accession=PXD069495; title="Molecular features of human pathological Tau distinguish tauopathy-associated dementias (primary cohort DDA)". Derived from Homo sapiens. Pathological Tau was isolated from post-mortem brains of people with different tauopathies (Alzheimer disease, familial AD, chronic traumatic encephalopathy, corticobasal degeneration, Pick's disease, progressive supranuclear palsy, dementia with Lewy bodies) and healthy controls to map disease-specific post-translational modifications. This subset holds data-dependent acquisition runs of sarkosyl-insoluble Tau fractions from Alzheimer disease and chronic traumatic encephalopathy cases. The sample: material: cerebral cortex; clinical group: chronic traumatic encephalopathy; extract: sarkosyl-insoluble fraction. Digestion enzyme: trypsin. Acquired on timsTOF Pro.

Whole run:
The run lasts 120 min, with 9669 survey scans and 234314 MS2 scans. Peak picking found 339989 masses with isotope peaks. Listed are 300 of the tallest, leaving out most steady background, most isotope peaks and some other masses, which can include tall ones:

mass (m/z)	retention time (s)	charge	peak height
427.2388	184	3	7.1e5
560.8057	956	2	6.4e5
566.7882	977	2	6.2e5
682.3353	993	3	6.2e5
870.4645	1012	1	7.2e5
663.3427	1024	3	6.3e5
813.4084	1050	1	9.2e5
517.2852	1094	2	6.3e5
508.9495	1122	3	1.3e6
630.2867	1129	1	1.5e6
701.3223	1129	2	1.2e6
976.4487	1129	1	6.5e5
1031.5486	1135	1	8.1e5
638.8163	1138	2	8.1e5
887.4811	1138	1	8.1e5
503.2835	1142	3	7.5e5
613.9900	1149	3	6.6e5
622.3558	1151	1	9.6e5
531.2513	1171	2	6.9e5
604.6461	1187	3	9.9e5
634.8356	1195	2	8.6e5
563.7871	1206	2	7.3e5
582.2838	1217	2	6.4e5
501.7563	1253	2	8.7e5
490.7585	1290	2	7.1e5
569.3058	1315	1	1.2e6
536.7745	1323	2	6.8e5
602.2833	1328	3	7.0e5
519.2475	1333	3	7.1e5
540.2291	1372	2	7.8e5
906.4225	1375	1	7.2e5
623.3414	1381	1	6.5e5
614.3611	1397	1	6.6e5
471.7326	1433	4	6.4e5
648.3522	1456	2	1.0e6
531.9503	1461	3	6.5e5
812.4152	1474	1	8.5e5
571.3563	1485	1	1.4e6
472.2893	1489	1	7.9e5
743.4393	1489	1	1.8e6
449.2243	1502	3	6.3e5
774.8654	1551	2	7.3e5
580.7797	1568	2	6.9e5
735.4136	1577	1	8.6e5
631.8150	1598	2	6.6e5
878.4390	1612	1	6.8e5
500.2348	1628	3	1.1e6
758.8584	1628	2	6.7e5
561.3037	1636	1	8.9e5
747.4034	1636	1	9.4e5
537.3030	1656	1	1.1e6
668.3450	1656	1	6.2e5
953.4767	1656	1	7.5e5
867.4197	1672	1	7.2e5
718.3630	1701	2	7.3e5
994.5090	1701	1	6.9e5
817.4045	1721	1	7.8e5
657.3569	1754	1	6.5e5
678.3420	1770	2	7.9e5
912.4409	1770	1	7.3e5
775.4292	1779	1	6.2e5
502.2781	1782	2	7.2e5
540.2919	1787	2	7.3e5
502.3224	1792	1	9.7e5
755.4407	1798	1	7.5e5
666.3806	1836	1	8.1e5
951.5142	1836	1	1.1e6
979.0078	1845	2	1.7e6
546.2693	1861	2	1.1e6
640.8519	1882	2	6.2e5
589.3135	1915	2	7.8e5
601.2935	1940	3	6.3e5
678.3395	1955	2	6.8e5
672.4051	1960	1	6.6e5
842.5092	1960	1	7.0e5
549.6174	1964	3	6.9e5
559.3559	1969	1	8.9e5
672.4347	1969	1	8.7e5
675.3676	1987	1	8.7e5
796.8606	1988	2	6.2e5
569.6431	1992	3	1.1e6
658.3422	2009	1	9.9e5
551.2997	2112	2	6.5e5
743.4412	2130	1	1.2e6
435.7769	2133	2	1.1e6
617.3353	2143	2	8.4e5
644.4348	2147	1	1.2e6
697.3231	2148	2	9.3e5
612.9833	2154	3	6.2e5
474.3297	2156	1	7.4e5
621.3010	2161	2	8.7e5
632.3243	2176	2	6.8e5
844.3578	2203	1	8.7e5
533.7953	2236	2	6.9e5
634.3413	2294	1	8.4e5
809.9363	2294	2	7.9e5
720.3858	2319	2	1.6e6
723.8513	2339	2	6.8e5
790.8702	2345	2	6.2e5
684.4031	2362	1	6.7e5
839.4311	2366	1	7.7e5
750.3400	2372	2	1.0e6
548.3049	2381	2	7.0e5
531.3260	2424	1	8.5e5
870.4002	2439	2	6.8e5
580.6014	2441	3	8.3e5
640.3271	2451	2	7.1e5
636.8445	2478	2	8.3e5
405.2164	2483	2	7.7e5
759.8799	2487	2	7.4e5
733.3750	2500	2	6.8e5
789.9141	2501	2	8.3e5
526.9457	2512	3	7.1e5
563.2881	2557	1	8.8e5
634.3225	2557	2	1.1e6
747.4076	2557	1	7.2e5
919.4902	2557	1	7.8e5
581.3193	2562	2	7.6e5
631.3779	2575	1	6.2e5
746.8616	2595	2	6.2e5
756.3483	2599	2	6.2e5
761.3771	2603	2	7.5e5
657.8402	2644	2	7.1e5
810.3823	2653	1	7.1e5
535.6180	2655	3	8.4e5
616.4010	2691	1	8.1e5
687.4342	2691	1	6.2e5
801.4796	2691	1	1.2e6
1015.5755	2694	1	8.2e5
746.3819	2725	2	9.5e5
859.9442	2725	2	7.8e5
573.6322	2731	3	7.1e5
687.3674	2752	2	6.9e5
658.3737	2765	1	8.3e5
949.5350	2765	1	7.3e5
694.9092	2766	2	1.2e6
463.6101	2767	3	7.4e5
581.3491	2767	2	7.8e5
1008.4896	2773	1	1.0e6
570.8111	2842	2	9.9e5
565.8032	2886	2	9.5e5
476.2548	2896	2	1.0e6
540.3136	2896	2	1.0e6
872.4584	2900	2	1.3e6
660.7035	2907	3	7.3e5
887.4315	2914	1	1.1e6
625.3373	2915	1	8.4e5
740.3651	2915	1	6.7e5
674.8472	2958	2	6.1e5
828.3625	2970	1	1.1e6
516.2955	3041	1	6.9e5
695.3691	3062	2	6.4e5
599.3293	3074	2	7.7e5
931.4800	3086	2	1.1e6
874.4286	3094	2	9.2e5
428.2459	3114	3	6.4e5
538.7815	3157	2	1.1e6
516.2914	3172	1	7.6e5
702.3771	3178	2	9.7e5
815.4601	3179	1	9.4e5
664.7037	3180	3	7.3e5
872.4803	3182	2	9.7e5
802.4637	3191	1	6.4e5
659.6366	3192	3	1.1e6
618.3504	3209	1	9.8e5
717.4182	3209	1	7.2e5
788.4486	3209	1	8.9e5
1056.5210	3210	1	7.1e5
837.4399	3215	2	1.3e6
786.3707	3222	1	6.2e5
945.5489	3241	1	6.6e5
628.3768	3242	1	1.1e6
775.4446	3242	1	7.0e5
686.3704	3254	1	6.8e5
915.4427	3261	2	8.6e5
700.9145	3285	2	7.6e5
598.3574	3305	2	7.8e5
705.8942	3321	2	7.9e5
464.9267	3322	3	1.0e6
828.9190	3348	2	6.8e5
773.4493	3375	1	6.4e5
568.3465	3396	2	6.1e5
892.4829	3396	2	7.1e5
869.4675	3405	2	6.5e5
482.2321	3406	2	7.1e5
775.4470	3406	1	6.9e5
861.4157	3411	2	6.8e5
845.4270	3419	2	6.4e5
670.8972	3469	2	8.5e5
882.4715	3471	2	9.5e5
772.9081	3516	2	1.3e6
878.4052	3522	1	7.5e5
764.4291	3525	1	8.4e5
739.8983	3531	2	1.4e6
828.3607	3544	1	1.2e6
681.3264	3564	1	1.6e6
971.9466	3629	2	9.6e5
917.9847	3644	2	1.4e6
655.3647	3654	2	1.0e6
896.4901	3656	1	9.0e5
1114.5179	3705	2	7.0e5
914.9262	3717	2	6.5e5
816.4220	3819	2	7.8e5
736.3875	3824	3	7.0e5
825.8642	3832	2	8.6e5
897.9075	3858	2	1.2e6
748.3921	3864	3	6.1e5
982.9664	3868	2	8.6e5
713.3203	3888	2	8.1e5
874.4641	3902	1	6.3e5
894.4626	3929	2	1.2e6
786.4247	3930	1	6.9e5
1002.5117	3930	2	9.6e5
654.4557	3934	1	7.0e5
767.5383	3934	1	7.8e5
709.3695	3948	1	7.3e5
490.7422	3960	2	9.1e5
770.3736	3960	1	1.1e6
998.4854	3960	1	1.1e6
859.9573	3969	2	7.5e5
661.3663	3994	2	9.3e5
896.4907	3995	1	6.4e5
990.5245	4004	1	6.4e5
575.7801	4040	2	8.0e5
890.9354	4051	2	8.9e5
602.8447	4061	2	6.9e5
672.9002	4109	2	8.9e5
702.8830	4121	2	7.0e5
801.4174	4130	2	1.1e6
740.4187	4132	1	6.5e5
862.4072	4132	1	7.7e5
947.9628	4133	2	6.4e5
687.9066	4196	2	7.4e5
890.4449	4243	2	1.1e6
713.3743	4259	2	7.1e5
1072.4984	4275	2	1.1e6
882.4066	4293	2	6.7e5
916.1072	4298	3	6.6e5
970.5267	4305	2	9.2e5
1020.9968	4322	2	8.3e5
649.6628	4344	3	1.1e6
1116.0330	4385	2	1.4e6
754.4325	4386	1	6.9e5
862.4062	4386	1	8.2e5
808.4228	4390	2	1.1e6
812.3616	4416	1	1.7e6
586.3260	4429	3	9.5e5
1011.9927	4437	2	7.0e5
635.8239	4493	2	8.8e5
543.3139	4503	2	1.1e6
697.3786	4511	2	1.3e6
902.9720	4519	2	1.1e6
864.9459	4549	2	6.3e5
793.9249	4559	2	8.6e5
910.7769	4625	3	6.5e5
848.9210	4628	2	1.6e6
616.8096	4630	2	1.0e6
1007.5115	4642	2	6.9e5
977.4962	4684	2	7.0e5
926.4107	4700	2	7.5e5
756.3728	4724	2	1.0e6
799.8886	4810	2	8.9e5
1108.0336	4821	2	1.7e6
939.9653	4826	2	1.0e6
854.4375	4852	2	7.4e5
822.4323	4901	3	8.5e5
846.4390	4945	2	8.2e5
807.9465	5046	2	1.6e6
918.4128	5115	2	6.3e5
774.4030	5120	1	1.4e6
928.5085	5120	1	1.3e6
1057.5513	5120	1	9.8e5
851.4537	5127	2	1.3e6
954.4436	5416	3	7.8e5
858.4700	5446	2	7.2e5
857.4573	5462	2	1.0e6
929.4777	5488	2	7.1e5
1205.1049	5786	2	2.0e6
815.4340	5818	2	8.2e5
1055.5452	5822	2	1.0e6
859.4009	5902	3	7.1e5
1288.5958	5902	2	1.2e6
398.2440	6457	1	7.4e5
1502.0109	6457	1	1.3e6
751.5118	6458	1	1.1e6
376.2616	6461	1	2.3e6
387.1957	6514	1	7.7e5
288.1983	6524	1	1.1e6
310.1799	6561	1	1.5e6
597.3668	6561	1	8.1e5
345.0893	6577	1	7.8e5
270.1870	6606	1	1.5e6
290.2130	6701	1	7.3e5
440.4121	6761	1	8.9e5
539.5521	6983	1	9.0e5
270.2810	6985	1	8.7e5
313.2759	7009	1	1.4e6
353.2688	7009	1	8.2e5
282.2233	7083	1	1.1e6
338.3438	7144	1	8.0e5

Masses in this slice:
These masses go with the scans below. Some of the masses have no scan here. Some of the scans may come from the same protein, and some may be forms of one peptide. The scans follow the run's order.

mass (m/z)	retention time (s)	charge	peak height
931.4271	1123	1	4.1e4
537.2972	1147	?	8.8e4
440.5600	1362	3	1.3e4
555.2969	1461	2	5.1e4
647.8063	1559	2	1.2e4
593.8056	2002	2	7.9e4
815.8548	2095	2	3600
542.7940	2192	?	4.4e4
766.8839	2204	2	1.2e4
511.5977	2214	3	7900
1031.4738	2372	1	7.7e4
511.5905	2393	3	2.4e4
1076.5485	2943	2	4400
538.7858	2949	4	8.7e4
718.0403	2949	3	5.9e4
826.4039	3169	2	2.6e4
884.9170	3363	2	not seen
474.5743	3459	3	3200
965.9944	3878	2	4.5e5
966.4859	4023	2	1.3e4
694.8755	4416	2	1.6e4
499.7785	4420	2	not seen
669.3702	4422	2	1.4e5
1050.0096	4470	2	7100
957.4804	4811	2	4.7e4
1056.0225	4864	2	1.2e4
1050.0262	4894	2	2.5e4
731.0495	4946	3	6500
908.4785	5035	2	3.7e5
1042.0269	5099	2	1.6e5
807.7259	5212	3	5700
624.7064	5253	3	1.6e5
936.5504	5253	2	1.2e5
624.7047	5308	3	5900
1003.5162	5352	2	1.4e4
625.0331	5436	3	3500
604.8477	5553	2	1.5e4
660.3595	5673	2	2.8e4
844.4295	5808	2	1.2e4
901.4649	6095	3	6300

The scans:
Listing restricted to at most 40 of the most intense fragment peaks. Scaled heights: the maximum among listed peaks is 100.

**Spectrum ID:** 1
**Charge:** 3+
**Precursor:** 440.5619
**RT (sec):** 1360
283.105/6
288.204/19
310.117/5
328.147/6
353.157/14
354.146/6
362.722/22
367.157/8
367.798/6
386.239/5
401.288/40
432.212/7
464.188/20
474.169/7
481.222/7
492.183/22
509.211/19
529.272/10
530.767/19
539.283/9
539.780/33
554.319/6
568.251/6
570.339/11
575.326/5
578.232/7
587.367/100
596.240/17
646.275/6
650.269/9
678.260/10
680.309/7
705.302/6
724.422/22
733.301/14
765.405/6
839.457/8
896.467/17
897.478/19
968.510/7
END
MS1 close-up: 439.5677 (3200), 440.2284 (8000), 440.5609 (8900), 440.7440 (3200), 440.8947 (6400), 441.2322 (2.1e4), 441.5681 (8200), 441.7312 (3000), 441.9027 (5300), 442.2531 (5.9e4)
Proposed sequence: SHQAGDHWLIR - 0.99
What each peak is:
- y2, 288.204
- int(GDH), 310.117
- b3, 353.157
- y5^2, 362.722
- b7^2, 367.157
- y3, 401.288
- b5-17, 464.188
- b5, 481.222
- y9-18^2, 539.283
- y9-17^2, 539.780
- a6, 568.251
- y4-17, 570.339
- b6-18, 578.232
- y4, 587.367
- b6, 596.240
- a7, 705.302
- y5, 724.422
- b7, 733.301
- y6, 839.457
- y7, 896.467
- y7 isotope, 897.478

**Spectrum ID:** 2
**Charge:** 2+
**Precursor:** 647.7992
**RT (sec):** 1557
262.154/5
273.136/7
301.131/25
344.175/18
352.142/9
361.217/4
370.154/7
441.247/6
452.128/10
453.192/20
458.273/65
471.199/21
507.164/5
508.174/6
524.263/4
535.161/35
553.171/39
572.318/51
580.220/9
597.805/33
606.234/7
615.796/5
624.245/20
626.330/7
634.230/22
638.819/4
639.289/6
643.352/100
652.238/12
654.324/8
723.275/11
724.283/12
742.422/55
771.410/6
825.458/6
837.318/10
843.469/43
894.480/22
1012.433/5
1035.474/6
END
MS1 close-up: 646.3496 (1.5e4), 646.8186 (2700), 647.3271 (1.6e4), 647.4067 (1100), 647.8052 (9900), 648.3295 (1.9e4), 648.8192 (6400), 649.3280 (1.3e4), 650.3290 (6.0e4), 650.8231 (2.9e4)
Proposed sequence: HYC[Trioxidation]TVANPVSR - 0.90
What each peak is:
- y2, 262.154
- a2, 273.136
- b2, 301.131
- y3, 361.217
- y4-17, 441.247
- b3, 452.128
- y4, 458.273
- b4-18, 535.161
- b4, 553.171
- y5, 572.318
- a5, 624.245
- y6-17, 626.330
- b5-18, 634.230
- precursor-17^2, 639.289
- y6, 643.352
- b5, 652.238
- b6, 723.275
- y7, 742.422
- y8-18, 825.458
- b7, 837.318
- y8, 843.469

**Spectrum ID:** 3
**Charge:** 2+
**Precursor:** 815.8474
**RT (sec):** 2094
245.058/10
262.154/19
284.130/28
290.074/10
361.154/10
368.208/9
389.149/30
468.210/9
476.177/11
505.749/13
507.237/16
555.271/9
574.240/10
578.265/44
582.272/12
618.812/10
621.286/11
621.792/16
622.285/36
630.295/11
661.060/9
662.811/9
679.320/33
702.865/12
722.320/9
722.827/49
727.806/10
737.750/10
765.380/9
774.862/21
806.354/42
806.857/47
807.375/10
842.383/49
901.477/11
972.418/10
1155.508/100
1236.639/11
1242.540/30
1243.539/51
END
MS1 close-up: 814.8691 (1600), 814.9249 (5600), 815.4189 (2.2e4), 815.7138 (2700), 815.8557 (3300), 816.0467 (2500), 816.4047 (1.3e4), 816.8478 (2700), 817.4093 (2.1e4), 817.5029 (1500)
Proposed sequence: DC[Propionamide]VSPSEYTAAC[Propionamide]SR - 0.99
What each peak is:
- y2, 262.154
- a3, 361.154
- b3, 389.149
- b4, 476.177
- y4, 507.237
- y5, 578.265
- y6, 679.320
- y7, 842.383
- y10, 1155.508
- y11, 1242.540

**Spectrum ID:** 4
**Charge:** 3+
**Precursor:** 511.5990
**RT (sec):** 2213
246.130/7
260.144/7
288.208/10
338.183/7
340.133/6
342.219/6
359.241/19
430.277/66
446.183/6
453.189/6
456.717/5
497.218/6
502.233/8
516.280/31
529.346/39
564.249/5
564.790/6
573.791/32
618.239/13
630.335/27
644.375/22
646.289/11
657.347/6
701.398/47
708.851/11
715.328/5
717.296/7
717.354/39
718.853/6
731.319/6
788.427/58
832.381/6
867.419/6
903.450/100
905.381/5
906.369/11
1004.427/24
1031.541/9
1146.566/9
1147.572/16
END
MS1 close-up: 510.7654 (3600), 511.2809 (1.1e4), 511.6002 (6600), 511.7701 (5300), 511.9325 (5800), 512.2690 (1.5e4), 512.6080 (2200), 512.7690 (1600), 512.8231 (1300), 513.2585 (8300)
Proposed sequence: VC[Propionamide]IDKDSGDVAALR - 0.99
What each peak is:
- a2, 246.130
- y2, 288.208
- y3-17, 342.219
- y3, 359.241
- y4, 430.277
- b4, 502.233
- y10^2, 516.280
- y5, 529.346
- y11-18^2, 564.790
- y11^2, 573.791
- b5, 630.335
- y6, 644.375
- y7, 701.398
- y13-17^2, 708.851
- y13^2, 717.354
- y8, 788.427
- b7, 832.381
- y9, 903.450
- b9, 1004.427
- y10, 1031.541
- y11, 1146.566

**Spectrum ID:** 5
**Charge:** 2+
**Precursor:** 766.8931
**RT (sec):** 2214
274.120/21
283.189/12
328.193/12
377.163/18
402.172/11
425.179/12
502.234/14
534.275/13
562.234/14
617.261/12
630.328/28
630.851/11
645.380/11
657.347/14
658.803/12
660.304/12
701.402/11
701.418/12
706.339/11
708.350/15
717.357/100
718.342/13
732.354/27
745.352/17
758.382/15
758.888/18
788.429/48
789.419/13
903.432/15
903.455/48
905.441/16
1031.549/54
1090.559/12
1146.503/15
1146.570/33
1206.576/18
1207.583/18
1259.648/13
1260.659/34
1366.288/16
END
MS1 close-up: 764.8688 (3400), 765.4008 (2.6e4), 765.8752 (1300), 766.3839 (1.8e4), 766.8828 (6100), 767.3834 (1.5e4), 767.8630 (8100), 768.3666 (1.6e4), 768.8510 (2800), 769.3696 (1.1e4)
Same neutral mass as scan 4, at another charge and at about the same time. Recurring here: scan 4's b4, b5, y7, y8, y9, y10, y11 and y13^2.
Proposed sequence: VC[Propionamide]IDKDSGDVAALR - 0.99
What each peak is:
- b2, 274.120
- b4, 502.234
- b5, 630.328
- y7, 701.402
- y13-18^2, 708.350
- y13^2, 717.357
- b6, 745.352
- precursor-17^2, 758.382
- precursor-17^2 isotope, 758.888
- y8, 788.429
- y9, 903.455
- y10, 1031.549
- y11, 1146.570
- y12, 1259.648

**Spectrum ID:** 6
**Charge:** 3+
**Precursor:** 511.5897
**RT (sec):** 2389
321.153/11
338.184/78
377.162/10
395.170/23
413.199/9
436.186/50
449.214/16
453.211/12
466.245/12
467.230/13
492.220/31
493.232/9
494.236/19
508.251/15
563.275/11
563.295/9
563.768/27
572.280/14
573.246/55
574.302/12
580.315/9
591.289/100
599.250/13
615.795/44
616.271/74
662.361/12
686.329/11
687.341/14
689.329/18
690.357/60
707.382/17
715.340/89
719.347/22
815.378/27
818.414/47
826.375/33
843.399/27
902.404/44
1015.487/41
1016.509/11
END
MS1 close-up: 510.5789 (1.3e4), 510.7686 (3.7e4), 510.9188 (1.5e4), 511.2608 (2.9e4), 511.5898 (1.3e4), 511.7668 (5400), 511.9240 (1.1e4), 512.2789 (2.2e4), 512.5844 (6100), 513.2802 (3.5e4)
Proposed sequence: VPHN[Deamidated]AAVQVYDYR - 0.95
What each peak is:
- y2-17, 321.153
- y2, 338.184
- int(HN[Deamidated]AA), 395.170
- y6-18^2, 413.199
- y3-17, 436.186
- b4, 449.214
- y3, 453.211
- int(PHN[Deamidated]AA), 492.220
- a6, 563.295
- b6, 591.289
- y4-17, 599.250
- y4, 616.271
- a7, 662.361
- b7, 690.357
- y5, 715.340
- b8, 818.414
- y6-17, 826.375
- y6, 843.399

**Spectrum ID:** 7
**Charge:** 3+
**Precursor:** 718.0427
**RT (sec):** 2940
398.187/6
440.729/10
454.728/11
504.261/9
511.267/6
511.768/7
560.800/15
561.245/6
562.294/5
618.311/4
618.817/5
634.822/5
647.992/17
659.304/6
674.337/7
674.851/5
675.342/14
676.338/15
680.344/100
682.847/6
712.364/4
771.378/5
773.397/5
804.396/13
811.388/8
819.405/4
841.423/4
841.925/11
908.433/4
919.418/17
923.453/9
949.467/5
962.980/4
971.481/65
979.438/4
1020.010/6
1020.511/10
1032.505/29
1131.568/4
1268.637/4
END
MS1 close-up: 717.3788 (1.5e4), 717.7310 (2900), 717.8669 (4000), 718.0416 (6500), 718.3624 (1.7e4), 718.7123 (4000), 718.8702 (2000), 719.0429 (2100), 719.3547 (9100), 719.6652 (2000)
Proposed sequence: IPPYHYIHVLDQNSNVSR - 0.99
What each peak is:
- b8^2, 511.267
- b8^2 isotope, 511.768
- b9^2, 560.800
- int(PYHY), 561.245
- y5, 562.294
- y11^2, 634.822
- y16^3, 647.992
- y6-17, 659.304
- b11^2, 674.851
- y6, 676.338
- y17^3, 680.344
- y12-17^2, 682.847
- precursor-17^3, 712.364
- b6, 771.378
- y7, 804.396
- int(PYHYIH), 811.388
- y14^2, 841.423
- y8, 919.418
- y16^2, 971.481
- y17^2, 1020.010
- y17^2 isotope, 1020.511
- y9, 1032.505
- y10, 1131.568
- y11, 1268.637

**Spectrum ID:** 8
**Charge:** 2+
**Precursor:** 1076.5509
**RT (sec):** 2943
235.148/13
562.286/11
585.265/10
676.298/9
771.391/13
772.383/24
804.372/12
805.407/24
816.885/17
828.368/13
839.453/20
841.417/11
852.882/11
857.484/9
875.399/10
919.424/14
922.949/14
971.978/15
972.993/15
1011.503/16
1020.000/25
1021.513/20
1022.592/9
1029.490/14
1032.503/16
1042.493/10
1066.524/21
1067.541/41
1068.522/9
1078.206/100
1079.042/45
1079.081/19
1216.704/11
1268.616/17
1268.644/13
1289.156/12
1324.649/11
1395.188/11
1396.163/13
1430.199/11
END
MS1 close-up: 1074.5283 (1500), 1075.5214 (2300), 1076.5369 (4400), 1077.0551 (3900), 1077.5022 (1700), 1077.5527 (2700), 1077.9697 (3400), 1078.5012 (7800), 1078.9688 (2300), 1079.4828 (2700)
Same neutral mass as scan 7, at another charge and at about the same time. Shared peaks include that scan's b6, y5, y8, y9, y11, y14^2 and y17^2.
Proposed sequence: IPPYHYIHVLDQNSNVSR - 0.99
What each peak is:
- y5, 562.286
- b6, 771.391
- y14^2, 841.417
- y8, 919.424
- y15^2, 922.949
- y17-17^2, 1011.503
- y17^2, 1020.000
- b8, 1021.513
- y9, 1032.503
- precursor-18^2, 1067.541
- y11, 1268.644

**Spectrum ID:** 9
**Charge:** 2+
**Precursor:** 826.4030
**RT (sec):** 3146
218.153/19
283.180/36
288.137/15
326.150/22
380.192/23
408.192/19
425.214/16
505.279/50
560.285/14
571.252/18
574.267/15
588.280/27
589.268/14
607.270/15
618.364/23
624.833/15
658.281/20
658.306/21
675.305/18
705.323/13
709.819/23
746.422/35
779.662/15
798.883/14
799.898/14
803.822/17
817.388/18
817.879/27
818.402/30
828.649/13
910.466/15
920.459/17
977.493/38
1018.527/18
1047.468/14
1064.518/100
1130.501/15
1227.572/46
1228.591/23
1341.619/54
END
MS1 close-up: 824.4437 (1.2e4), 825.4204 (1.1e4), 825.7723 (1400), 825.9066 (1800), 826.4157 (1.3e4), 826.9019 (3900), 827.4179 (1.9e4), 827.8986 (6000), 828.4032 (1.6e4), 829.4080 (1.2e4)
Proposed sequence: GPGVNYSGC[Propionamide]QITWAK - 0.99
What each peak is:
- y2, 218.153
- int(TW), 288.137
- b5-17, 408.192
- b5, 425.214
- y4, 505.279
- a6, 560.285
- b6-17, 571.252
- b6, 588.280
- y5, 618.364
- b7-17, 658.281
- b7, 675.305
- y6, 746.422
- precursor-18^2, 817.388
- precursor-17^2, 817.879
- y7, 920.459
- y8, 977.493
- y9, 1064.518
- b11-17, 1130.501
- y10, 1227.572
- y11, 1341.619

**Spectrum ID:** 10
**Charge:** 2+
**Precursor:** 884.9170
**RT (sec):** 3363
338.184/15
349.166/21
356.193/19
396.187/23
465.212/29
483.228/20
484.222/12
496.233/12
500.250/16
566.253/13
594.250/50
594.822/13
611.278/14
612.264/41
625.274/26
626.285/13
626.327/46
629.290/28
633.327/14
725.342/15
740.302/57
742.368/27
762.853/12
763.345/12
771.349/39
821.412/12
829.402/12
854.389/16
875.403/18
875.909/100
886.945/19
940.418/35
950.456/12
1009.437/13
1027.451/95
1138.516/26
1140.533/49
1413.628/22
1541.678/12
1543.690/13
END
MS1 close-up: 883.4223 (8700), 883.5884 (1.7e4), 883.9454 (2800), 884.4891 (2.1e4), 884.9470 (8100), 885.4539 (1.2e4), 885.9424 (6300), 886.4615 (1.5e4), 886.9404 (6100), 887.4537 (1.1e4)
Proposed sequence: QVQGSEISSIDEFC[Propionamide]R - 0.99
What each peak is:
- b3-18, 338.184
- y2, 349.166
- b3, 356.193
- b4-17, 396.187
- y3, 496.233
- b5, 500.250
- b6-18, 611.278
- b6-17, 612.264
- y4, 625.274
- y10-18^2, 626.285
- b6, 629.290
- b7-17, 725.342
- y5, 740.302
- b7, 742.368
- y13^2, 771.349
- b8, 829.402
- precursor-18^2, 875.909
- y7, 940.418
- y8-18, 1009.437
- y8, 1027.451
- y9, 1140.533
- y12, 1413.628
- y13, 1541.678

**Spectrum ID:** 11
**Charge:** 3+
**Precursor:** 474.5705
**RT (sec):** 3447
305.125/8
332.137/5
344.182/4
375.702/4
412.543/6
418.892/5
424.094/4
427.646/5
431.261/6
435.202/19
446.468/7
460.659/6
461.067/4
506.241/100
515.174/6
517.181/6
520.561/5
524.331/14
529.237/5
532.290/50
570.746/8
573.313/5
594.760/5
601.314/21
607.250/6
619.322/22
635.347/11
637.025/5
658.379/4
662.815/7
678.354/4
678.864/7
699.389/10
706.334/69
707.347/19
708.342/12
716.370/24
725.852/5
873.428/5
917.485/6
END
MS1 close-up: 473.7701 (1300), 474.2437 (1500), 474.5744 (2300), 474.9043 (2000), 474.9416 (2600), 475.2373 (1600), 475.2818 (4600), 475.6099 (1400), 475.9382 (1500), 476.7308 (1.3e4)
Proposed sequence: FRLDC[Propionamide]PLAMER - 0.99
What each peak is:
- y3, 435.202
- y4, 506.241
- b4, 532.290
- y5-18, 601.314
- y5, 619.322
- b5, 706.334
- y6, 716.370

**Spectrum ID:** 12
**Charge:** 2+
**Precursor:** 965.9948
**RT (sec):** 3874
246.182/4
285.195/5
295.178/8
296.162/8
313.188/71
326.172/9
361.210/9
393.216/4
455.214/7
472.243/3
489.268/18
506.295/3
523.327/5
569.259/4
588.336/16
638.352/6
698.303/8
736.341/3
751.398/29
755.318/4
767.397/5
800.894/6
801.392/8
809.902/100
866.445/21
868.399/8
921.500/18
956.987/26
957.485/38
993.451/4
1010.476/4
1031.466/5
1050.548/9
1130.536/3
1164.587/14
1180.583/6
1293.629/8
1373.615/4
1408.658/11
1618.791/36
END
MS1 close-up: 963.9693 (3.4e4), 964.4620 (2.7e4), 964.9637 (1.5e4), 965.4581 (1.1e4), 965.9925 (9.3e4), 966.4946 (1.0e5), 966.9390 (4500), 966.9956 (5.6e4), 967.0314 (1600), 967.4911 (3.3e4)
Proposed sequence: QAIPLDENEGIYVQDVK - 0.99
What each peak is:
- y2, 246.182
- a3, 285.195
- b3-18, 295.178
- b3-17, 296.162
- b3, 313.188
- int(PLD), 326.172
- y3, 361.210
- b4-17, 393.216
- int(PLDE), 455.214
- y4-17, 472.243
- y4, 489.268
- b5-17, 506.295
- b5, 523.327
- int(PLDEN), 569.259
- y5, 588.336
- b6, 638.352
- int(PLDENE), 698.303
- y6, 751.398
- b7, 767.397
- y14-18^2, 800.894
- y14-17^2, 801.392
- y14^2, 809.902
- y15^2, 866.445
- y8, 921.500
- precursor-18^2, 956.987
- precursor-17^2, 957.485
- b9-17, 993.451
- b9, 1010.476
- y9, 1050.548
- y10, 1164.587
- b11, 1180.583
- y11, 1293.629
- y12, 1408.658
- y14, 1618.791

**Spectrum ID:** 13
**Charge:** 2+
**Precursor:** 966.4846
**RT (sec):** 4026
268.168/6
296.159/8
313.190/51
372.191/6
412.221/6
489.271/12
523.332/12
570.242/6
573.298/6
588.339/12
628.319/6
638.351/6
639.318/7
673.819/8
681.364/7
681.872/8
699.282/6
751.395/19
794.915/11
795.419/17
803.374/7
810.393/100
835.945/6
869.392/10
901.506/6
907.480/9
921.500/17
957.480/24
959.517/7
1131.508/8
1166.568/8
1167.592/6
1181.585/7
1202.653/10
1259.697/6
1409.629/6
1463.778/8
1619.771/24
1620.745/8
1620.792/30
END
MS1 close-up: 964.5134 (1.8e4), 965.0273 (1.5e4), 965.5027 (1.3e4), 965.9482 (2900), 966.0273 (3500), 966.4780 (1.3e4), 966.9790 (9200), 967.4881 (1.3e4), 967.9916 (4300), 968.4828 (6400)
Compared with scan 12, the neutral mass is about 0.98 Da heavier. Shared peaks include scan 12's b3, b5, b6, y4, y5, y6 and y8. Shifted by that mass, divided by the ion's charge: that scan's b11 to 1181.585, y12 to 1409.629, y14 to 1619.771, y14^2 to 810.393.
Proposed sequence: QAIPLDEN[Deamidated]EGIYVQDVK - 0.85
What each peak is:
- b3-17, 296.159
- b3, 313.190
- y4, 489.271
- b5, 523.332
- int(PLDEN[Deamidated]), 570.242
- y5, 588.339
- b6, 638.351
- int(PLDEN[Deamidated]E), 699.282
- y6, 751.395
- y14^2, 810.393
- y8, 921.500
- precursor-18^2, 957.480
- b11, 1181.585
- y12, 1409.629
- y14, 1619.771

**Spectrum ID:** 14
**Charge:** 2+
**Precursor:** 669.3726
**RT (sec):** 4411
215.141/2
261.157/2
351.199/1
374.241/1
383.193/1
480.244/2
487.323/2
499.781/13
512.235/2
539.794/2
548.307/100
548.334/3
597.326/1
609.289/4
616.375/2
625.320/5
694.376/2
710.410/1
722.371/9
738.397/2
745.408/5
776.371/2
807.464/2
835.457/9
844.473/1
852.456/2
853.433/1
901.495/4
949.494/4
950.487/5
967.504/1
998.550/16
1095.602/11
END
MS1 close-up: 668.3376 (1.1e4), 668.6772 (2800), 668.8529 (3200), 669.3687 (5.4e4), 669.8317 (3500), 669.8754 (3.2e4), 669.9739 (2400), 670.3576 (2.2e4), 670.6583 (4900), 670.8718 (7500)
Proposed sequence: ELPPGVEELLNK - 0.99
What each peak is:
- a2, 215.141
- y2, 261.157
- int(PPGV), 351.199
- y3, 374.241
- int(PGVE), 383.193
- int(PPGVE), 480.244
- y4, 487.323
- y9^2, 499.781
- int(PGVEE), 512.235
- y10-17^2, 539.794
- y10^2, 548.307
- int(PPGVEE), 609.289
- y5, 616.375
- int(PGVEEL), 625.320
- a7, 694.376
- b7, 722.371
- y6, 745.408
- y7, 844.473
- y8, 901.495
- y9, 998.550
- y10, 1095.602

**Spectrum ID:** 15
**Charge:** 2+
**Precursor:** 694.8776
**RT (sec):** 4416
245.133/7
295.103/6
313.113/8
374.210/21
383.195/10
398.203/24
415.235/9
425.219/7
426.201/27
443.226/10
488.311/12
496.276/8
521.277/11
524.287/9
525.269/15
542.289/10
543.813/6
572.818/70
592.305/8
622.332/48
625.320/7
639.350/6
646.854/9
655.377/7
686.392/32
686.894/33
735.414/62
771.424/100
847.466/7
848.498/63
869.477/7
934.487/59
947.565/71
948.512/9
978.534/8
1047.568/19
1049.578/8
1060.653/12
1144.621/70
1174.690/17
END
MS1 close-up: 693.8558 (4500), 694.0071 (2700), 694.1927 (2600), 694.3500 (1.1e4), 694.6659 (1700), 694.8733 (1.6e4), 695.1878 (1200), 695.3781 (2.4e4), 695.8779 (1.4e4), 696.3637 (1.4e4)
Proposed sequence: PFPLYPGEVLEK - 0.90
What each peak is:
- int(PGEV), 383.195
- y4, 488.311
- int(PGEVL), 496.276
- int(FPLY), 521.277
- y9^2, 524.287
- y10^2, 572.818
- int(PGEVLE), 625.320
- y7, 771.424
- y8, 934.487
- y9, 1047.568
- y10, 1144.621

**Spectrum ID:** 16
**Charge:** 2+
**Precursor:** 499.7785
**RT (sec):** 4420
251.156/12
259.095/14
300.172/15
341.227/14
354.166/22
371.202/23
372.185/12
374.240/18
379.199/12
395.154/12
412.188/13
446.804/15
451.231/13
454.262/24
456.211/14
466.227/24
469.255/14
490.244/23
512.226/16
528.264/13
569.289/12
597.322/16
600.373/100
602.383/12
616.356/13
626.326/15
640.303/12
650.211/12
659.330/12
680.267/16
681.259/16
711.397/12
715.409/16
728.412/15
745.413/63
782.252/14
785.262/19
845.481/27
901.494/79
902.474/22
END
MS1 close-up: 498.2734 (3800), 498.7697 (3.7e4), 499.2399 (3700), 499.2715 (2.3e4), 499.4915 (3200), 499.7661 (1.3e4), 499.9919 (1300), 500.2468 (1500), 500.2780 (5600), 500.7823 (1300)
Relative to scan 14, the neutral mass is about 339.19 Da lighter. Shared peaks include that scan's y3, y6 and y8.
Proposed sequence: PGVEELLNK - 0.98
What each peak is:
- y5-17^2, 300.172
- y3, 374.240
- b5, 512.226
- y5, 616.356
- y6, 745.413
- y8, 901.494

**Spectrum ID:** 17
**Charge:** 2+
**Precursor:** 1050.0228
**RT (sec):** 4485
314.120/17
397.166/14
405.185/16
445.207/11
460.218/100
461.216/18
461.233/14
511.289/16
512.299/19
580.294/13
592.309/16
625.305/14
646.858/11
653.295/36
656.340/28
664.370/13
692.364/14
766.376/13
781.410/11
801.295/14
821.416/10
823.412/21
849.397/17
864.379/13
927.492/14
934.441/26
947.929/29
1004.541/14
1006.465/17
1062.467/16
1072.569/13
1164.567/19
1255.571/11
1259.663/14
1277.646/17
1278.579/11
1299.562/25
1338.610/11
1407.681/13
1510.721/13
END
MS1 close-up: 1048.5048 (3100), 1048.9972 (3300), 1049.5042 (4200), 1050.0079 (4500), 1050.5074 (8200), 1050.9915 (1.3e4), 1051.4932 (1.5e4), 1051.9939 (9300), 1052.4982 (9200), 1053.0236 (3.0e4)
Proposed sequence: no peptide assigned

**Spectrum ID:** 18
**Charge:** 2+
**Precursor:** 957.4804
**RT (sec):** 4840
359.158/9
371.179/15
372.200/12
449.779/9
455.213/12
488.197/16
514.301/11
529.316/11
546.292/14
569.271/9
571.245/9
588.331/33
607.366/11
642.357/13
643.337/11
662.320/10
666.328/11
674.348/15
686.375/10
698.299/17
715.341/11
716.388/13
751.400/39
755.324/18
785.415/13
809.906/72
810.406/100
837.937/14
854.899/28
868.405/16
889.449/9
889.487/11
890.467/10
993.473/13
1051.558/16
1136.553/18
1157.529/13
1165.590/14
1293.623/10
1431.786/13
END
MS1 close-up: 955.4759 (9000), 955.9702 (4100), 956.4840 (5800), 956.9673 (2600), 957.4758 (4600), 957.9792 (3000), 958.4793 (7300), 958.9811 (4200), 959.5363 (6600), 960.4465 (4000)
Against scan 12, this peptide measures about 17.03 Da lighter. Shared peaks include scan 12's y5, y6, y11 and y14^2.
Proposed sequence: [Gln->pyro-Glu]-QAIPLDENEGIYVQDVK - 0.90
What each peak is:
- int(PLDE), 455.213
- y5, 588.331
- int(PLDENE), 698.299
- y6, 751.400
- y14^2, 809.906
- y14^2 isotope, 810.406
- y11, 1293.623

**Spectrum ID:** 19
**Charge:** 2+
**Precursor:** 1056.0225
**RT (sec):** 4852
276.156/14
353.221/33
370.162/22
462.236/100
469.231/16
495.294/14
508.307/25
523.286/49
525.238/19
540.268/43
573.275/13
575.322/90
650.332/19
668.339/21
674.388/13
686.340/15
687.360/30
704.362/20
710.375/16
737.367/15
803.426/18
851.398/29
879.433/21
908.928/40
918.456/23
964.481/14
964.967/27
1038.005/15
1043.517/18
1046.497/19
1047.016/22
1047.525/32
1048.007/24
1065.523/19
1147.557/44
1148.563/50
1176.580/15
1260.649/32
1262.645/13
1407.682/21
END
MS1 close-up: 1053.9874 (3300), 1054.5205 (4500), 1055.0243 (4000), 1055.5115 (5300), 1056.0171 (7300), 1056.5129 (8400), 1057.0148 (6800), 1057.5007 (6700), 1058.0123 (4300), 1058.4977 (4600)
Proposed sequence: [Formyl]-AVIGSTYMLTQDEVLWEK - 0.65; else AVIGS[Formyl]TYMLTQDEVLWEK - 0.15; else AVIGST[Formyl]YMLTQDEVLWEK - 0.05
The peaks do not settle the modification site.
What each peak is (first sequence):
- y2, 276.156
- y3, 462.236
- y4, 575.322
- y5, 674.388
- y6, 803.426
- b8, 851.398
- y7, 918.456
- b9, 964.481
- precursor-18^2, 1047.016
- precursor-17^2, 1047.525
- b10, 1065.523
- y9, 1147.557
- y9 isotope, 1148.563
- b11-17, 1176.580
- y10, 1260.649

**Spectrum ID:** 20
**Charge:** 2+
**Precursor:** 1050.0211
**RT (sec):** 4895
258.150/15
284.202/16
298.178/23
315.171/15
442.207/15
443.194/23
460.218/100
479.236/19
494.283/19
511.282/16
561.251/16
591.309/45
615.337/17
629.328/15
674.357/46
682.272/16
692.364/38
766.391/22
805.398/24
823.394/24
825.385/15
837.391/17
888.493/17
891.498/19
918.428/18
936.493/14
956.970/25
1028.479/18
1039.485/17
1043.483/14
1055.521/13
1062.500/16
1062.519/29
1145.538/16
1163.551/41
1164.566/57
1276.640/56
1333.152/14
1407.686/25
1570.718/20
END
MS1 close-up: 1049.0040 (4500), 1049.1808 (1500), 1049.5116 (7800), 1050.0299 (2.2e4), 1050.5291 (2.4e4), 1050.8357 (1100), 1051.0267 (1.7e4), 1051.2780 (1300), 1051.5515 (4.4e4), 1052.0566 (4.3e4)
Proposed sequence: AVIGSTYMLTQDEVLW[Oxidation]EK - 0.30
What each peak is:
- y2-18, 258.150
- b3, 284.202
- y3-18, 460.218
- b6-18, 511.282
- y4, 591.309
- b7-18, 674.357
- b7, 692.364
- b8-18, 805.398
- b8, 823.394
- b9, 936.493
- y8, 1062.519
- y9-18, 1145.538
- y9, 1163.551
- y10, 1276.640
- y11, 1407.686
- y12, 1570.718

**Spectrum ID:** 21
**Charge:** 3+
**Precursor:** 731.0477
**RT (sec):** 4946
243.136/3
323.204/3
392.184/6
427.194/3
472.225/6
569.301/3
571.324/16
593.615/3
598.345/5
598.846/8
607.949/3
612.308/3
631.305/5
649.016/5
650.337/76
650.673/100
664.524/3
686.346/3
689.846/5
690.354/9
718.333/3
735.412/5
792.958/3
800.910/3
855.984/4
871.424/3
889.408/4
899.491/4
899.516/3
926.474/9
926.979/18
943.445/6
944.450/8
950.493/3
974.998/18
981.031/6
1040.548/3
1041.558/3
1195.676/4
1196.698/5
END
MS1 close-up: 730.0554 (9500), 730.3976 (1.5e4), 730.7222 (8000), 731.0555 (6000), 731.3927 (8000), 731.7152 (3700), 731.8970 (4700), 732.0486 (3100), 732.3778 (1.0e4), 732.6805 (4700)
Proposed sequence: ELPPGVEELLN[Deamidated]KGQDPLADR - 0.70
What each peak is:
- b2, 243.136
- y5, 571.324
- y18^3, 650.337
- y18^3 isotope, 650.673
- y6, 686.346
- y8, 871.424
- y17^2, 926.474
- y17^2 isotope, 926.979
- y18^2, 974.998

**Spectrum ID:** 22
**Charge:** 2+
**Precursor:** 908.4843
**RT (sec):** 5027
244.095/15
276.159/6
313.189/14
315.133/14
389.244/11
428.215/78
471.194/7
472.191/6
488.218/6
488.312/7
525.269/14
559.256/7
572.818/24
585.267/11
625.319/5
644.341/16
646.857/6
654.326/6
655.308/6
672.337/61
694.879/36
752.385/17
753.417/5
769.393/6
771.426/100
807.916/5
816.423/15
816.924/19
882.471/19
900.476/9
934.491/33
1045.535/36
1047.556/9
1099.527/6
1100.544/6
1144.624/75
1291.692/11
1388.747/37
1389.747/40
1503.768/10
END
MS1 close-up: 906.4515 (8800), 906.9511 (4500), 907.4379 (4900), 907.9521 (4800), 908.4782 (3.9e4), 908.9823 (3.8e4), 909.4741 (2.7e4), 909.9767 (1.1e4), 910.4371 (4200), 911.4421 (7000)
Compared with scan 15, the neutral mass is about 427.21 Da heavier. The peaks in common include that scan's y4, y7, y8, y9, y10 and y10^2.
Proposed sequence: LAQDPFPLYPGEVLEK - 0.99
What each peak is:
- int(QD), 244.095
- y2, 276.159
- b3, 313.189
- int(AQD), 315.133
- y3, 389.244
- b4, 428.215
- int(QDPF), 488.218
- y4, 488.312
- b5, 525.269
- y10^2, 572.818
- int(PGEVLE), 625.319
- a6, 644.341
- b6-18, 654.326
- b6-17, 655.308
- b6, 672.337
- y12^2, 694.879
- y13^2, 752.385
- y7-18, 753.417
- b7, 769.393
- y7, 771.426
- y14-17^2, 807.916
- y14^2, 816.423
- y14^2 isotope, 816.924
- b8, 882.471
- y8, 934.491
- b9, 1045.535
- y9, 1047.556
- y10, 1144.624
- y11, 1291.692
- y12, 1388.747
- y12 isotope, 1389.747
- y13, 1503.768

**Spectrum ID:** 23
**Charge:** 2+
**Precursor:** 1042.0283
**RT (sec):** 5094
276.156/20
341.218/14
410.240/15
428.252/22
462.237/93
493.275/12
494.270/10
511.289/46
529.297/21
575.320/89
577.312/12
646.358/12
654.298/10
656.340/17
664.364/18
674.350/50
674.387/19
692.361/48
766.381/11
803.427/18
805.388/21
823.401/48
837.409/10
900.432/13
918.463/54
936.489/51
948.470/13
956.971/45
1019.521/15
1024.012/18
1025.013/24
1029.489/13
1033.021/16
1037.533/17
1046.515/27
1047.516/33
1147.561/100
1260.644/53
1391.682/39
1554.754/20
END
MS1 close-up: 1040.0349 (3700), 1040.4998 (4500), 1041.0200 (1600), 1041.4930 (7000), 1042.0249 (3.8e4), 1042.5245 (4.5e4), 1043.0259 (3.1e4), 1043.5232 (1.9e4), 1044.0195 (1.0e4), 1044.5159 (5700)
Proposed sequence: AVIGSTYMLTQDEVLWEK - 0.99
What each peak is:
- y2, 276.156
- b4, 341.218
- b5-18, 410.240
- b5, 428.252
- y3, 462.237
- b6-18, 511.289
- b6, 529.297
- y4, 575.320
- a7, 664.364
- b7-18, 674.350
- y5, 674.387
- b7, 692.361
- y6, 803.427
- b8-18, 805.388
- b8, 823.401
- y15^2, 900.432
- y7, 918.463
- b9, 936.489
- y16^2, 956.971
- b10-18, 1019.521
- y8-17, 1029.489
- precursor-18^2, 1033.021
- b10, 1037.533
- y8, 1046.515
- y8 isotope, 1047.516
- y9, 1147.561
- y10, 1260.644
- y11, 1391.682
- y12, 1554.754

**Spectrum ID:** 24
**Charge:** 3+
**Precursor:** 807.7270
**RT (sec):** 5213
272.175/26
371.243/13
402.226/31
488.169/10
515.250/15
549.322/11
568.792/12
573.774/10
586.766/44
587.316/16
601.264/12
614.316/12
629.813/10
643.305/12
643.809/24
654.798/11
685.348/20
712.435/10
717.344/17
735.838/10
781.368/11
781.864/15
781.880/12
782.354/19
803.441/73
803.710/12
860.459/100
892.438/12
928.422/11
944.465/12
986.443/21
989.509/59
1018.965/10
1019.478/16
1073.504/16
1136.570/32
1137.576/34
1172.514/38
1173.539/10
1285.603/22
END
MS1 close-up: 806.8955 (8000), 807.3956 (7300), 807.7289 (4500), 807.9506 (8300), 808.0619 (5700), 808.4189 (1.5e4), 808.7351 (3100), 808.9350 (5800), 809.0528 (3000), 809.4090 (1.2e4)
Proposed sequence: DGDKVVAGDEWLFEGPGTYIPR - 0.99
What each peak is:
- y2, 272.175
- y7^2, 402.226
- b5, 515.250
- y10^2, 568.792
- b11^2, 586.766
- b6, 614.316
- b12^2, 643.305
- b7, 685.348
- b14^2, 781.368
- b14^2 isotope, 781.864
- y7, 803.441
- y8, 860.459
- b18-18^2, 928.422
- b10, 986.443
- y9, 989.509
- b19^2, 1018.965
- y10, 1136.570
- y10 isotope, 1137.576
- b11, 1172.514
- b12, 1285.603

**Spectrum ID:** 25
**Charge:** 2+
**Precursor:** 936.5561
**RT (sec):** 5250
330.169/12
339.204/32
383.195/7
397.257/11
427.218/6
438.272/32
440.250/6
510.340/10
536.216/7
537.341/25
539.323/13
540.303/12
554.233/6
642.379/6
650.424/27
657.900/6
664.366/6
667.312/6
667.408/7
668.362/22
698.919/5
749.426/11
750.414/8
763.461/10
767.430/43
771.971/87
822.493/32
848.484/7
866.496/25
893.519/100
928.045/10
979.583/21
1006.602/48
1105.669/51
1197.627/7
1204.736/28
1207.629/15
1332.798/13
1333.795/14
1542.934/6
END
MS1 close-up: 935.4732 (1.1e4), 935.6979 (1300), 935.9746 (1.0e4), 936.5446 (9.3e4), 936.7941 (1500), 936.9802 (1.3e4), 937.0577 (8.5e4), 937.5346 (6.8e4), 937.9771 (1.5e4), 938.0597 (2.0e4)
Proposed sequence: DITPLQVVLPNTALHLK - 0.99
What each peak is:
- b3, 330.169
- int(PLQ), 339.204
- y3, 397.257
- b4, 427.218
- int(PLQV), 438.272
- int(TPLQ), 440.250
- y4, 510.340
- int(PLQVV), 537.341
- b5, 540.303
- int(PLQVVL), 650.424
- y12-18^2, 657.900
- b6, 668.362
- b7-18, 749.426
- y14-17^2, 763.461
- b7, 767.430
- y14^2, 771.971
- y15^2, 822.493
- b8-18, 848.484
- b8, 866.496
- y8, 893.519
- precursor-17^2, 928.045
- b9, 979.583
- y9, 1006.602
- y10, 1105.669
- y11, 1204.736
- y12, 1332.798
- y12 isotope, 1333.795
- y14, 1542.934

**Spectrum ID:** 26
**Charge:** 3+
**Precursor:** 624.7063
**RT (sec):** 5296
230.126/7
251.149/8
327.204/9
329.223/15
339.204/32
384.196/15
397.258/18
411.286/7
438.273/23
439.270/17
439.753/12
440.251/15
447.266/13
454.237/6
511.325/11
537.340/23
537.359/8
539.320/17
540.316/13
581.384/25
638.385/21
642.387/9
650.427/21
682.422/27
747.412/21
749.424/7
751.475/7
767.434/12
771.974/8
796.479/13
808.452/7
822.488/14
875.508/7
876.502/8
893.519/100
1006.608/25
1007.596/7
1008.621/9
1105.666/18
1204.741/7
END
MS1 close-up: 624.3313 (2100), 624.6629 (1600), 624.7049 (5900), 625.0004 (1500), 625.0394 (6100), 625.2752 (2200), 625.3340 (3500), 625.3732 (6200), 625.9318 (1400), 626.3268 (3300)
Same neutral mass as scan 25, at another charge. Shared peaks include that scan's b7, y3, y8, y9, y10, y11, y14^2 and y15^2.
Proposed sequence: DITPLQVVLPNTALHLK - 0.99
What each peak is:
- int(LH), 251.149
- int(QVV), 327.204
- int(PLQ), 339.204
- y3, 397.258
- int(PLQV), 438.273
- int(TPLQ), 440.251
- y8^2, 447.266
- int(PLQVV), 537.340
- y5, 581.384
- int(PLQVVL), 650.427
- y6, 682.422
- b7-18, 749.424
- b7, 767.434
- y14^2, 771.974
- y7, 796.479
- y15^2, 822.488
- y8-18, 875.508
- y8-17, 876.502
- y8, 893.519
- y9, 1006.608
- y10, 1105.666
- y11, 1204.741

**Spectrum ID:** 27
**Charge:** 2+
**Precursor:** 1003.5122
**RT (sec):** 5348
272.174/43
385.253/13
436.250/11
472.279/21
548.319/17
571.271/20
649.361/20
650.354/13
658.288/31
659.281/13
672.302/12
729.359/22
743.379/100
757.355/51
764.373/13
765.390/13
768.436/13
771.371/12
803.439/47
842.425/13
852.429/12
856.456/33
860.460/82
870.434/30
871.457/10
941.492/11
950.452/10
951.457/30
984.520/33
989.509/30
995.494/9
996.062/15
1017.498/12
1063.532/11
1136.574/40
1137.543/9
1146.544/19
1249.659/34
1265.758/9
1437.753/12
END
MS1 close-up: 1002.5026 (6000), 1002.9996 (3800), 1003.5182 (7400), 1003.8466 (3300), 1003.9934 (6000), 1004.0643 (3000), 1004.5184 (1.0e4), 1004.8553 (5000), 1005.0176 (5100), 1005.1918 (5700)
Relative to scan 24, the neutral mass is about 415.15 Da lighter. Shared peaks include scan 24's y2, y7, y8, y9 and y10. Shifted by that mass: that scan's b11 to 757.355 (b7 here), b12 to 870.434 (b8 here).
Proposed sequence: VVAGDEWLFEGPGTYIPR - 0.99
What each peak is:
- y2, 272.174
- y3, 385.253
- y4, 548.319
- b6, 571.271
- y5, 649.361
- a7, 729.359
- b7, 757.355
- y7, 803.439
- b8-18, 852.429
- y8, 860.460
- b8, 870.434
- y9, 989.509
- b9, 1017.498
- y10, 1136.574
- b10, 1146.544
- y11, 1249.659

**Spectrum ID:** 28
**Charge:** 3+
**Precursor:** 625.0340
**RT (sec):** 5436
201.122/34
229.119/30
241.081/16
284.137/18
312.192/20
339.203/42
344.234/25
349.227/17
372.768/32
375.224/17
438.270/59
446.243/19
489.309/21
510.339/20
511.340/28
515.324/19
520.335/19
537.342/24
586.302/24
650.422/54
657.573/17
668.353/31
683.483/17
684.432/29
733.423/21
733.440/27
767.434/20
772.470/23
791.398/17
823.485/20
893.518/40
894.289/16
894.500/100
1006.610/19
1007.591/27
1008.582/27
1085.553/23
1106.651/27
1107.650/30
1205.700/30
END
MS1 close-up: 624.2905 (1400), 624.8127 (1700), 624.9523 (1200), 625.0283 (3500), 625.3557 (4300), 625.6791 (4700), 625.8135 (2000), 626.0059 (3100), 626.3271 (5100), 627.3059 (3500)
Against scan 25, this peptide measures about 0.98 Da heavier. Recurring here: that scan's b6, b7 and y4. Shifted by that mass, divided by the ion's charge: scan 25's y8 to 894.500, y9 to 1007.591, y10 to 1106.651, y14^2 to 772.470.
Proposed sequence: DITPLQVVLPN[Deamidated]TALHLK - 0.80
What each peak is:
- a2, 201.122
- b2, 229.119
- int(ITP), 312.192
- int(PLQ), 339.203
- int(PLQV), 438.270
- y4, 510.339
- int(PLQVV), 537.342
- int(PLQVVL), 650.422
- b6, 668.353
- b7, 767.434
- y14^2, 772.470
- y8, 894.500
- y9, 1007.591
- y10, 1106.651
- y10 isotope, 1107.650

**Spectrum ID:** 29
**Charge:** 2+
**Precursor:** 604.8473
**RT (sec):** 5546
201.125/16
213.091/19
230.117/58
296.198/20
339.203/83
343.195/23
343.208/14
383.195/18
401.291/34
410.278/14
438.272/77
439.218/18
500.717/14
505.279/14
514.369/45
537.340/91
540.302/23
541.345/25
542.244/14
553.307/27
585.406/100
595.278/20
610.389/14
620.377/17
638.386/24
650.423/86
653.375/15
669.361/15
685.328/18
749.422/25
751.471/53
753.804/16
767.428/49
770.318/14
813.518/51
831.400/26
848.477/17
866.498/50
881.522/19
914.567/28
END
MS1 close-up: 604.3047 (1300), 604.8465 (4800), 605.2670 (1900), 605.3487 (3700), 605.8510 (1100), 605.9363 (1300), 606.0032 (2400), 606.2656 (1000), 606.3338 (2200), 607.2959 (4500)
Relative to scan 25, this peptide measures about 663.42 Da lighter. The peaks in common include that scan's b5, b7 and b8.
Proposed sequence: DITPLQVVLPN - 0.99
What each peak is:
- a2, 201.125
- y2-17, 213.091
- y2, 230.117
- int(PLQ), 339.203
- y3, 343.195
- int(PLQV), 438.272
- int(PLQVV), 537.340
- b5, 540.302
- y5, 541.345
- int(PLQVVL), 650.423
- b7-18, 749.422
- b7, 767.428
- b8-18, 848.477
- b8, 866.498

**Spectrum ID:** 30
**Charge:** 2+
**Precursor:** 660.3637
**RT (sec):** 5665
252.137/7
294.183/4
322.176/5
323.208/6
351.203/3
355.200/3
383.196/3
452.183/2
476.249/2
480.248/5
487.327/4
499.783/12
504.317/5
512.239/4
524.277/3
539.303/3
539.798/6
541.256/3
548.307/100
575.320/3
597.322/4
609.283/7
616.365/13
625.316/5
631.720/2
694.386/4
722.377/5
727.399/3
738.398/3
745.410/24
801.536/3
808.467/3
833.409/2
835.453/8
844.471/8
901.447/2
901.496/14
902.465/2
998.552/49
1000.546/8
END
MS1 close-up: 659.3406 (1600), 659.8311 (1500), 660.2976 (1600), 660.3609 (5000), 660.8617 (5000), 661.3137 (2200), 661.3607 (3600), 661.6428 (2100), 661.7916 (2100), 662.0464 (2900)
Relative to scan 14, the neutral mass is about 18.02 Da lighter. The peaks in common include that scan's y4, y5, y6, y7, y8, y9, y9^2 and y10^2.
Proposed sequence: [Glu->pyro-Glu]-ELPPGVEELLNK - 0.75
What each peak is:
- a3, 294.183
- b3, 322.176
- int(PPGV), 351.203
- b5, 476.249
- int(PPGVE), 480.248
- y4, 487.327
- y9^2, 499.783
- int(PGVEE), 512.239
- y10-18^2, 539.303
- y10-17^2, 539.798
- y10^2, 548.307
- b6, 575.320
- y5, 616.365
- int(PGVEEL), 625.316
- y6-18, 727.399
- y6, 745.410
- b8, 833.409
- y7, 844.471
- y8, 901.496
- y9, 998.552

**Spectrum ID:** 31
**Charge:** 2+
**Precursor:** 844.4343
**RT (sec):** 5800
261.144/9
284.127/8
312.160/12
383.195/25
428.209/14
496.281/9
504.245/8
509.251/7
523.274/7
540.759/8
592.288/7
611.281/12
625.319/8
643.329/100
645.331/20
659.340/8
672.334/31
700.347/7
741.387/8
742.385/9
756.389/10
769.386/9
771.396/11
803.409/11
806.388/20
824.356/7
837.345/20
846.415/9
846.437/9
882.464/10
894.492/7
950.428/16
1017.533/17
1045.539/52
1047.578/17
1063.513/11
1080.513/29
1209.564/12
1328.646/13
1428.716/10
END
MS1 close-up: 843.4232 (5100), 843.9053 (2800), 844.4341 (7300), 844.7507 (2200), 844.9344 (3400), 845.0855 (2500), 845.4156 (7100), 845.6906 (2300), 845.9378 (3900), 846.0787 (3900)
Against scan 22, the neutral mass is about 128.10 Da lighter. The peaks in common include scan 22's b4, b6, b7, b8 and b9. Moved by the same mass: scan 22's y3 to 261.144 (y2 here), y7 to 643.329 (y6 here), y8 to 806.388 (y7 here).
Proposed sequence: LAQDPFPLYPGEVLE - 0.99
What each peak is:
- y2, 261.144
- b4, 428.209
- y6-18, 625.319
- y6, 643.329
- b6, 672.334
- a7, 741.387
- b7, 769.386
- y7, 806.388
- b8, 882.464
- a9, 1017.533
- b9, 1045.539
- b12, 1328.646

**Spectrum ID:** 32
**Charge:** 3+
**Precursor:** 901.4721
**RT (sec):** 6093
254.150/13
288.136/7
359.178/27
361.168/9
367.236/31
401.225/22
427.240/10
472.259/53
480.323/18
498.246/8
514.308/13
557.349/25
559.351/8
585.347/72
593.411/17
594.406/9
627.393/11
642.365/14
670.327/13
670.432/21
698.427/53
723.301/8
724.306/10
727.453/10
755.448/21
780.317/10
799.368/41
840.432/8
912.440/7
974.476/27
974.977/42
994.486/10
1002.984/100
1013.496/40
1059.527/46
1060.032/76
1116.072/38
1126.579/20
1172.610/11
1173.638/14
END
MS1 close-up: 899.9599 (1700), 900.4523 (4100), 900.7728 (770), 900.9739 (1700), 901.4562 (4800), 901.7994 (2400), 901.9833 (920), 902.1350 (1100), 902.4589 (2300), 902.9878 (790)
Proposed sequence: ALC[Propionamide]LLLGPDFFTDVITIETADHAR - 0.90
What each peak is:
- int(LC[Propionamide]), 288.136
- b3, 359.178
- b4, 472.259
- y4, 498.246
- int(LC[Propionamide]LL), 514.308
- a5, 557.349
- b5, 585.347
- y6, 670.327
- a6, 670.432
- b6, 698.427
- int(PDFFTD), 723.301
- a7, 727.453
- b7, 755.448
- y7, 799.368
- y17^2, 974.476
- y17^2 isotope, 974.977
- y18^2, 1002.984
- y9, 1013.496
- y19^2, 1059.527
- y19^2 isotope, 1060.032
- y20^2, 1116.072
- y10, 1126.579
- y21^2, 1172.610

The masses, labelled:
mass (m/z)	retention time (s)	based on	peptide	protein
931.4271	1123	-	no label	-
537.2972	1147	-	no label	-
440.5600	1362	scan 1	SHQAGDHWLIR	MVP
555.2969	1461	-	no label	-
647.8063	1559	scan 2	HYC[Trioxidation]TVANPVSR	MVP
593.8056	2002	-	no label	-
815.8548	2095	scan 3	DC[Propionamide]VSPSEYTAAC[Propionamide]SR	VPS28
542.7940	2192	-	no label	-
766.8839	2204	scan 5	VC[Propionamide]IDKDSGDVAALR	STAT3
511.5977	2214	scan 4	VC[Propionamide]IDKDSGDVAALR	STAT3
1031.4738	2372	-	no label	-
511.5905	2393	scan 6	VPHN[Deamidated]AAVQVYDYR	MVP
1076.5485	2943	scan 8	IPPYHYIHVLDQNSNVSR	MVP
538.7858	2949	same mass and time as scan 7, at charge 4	IPPYHYIHVLDQNSNVSR	MVP
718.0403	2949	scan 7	IPPYHYIHVLDQNSNVSR	MVP
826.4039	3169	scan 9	GPGVNYSGC[Propionamide]QITWAK	STAT3
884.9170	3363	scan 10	QVQGSEISSIDEFC[Propionamide]R	VPS28
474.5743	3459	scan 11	FRLDC[Propionamide]PLAMER	VPS28
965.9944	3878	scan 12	QAIPLDENEGIYVQDVK	MVP
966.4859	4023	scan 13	QAIPLDEN[Deamidated]EGIYVQDVK	MVP
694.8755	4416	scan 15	PFPLYPGEVLEK	MVP
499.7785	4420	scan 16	PGVEELLNK	MVP
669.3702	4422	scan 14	ELPPGVEELLNK	MVP
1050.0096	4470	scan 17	no label	-
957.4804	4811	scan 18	[Gln->pyro-Glu]-QAIPLDENEGIYVQDVK	MVP
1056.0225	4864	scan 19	[Formyl]-AVIGSTYMLTQDEVLWEK (site uncertain)	MVP
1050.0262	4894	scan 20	AVIGSTYMLTQDEVLW[Oxidation]EK (only a guess)	MVP, if the peptide is right
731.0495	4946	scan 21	ELPPGVEELLN[Deamidated]KGQDPLADR (uncertain)	MVP, if the peptide is right
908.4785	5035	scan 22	LAQDPFPLYPGEVLEK	MVP
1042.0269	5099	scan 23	AVIGSTYMLTQDEVLWEK	MVP
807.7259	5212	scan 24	DGDKVVAGDEWLFEGPGTYIPR	MVP
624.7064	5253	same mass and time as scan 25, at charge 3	DITPLQVVLPNTALHLK	MVP
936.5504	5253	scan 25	DITPLQVVLPNTALHLK	MVP
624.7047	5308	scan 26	DITPLQVVLPNTALHLK	MVP
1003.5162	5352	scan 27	VVAGDEWLFEGPGTYIPR	MVP
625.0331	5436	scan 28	DITPLQVVLPN[Deamidated]TALHLK (uncertain)	MVP, if the peptide is right
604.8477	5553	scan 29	DITPLQVVLPN	MVP
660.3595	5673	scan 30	[Glu->pyro-Glu]-ELPPGVEELLNK (uncertain)	MVP, if the peptide is right
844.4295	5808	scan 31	LAQDPFPLYPGEVLE	MVP
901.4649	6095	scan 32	ALC[Propionamide]LLLGPDFFTDVITIETADHAR	MVP

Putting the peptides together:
- Scans 1, 2, 6, 7, 8, 12, 13, 14, 15, 16, 18, 19, 22, 23, 24, 25, 26, 27, 29, 31 and 32: 16 peptides of Major vault protein (MVP, Q14764). These scans cover residues 10-27, 57-67, 92-124, 133-154, 350-360, 378-394, 400-429, 462-474 and 513-536 of its 893 residues. Scans 20, 21, 28 and 30 may belong here too.
- Scans 3, 10 and 11: 3 peptides of Vacuolar protein sorting-associated protein 28 homolog (VPS28, Q9UK41). These scans cover residues 59-72, 83-97 and 99-109 of its 221 residues.
- Scans 4, 5 and 9: 2 peptides of Signal transducer and activator of transcription 3 (STAT3, P40763). These scans cover residues 366-379 and 534-548 of its 770 residues.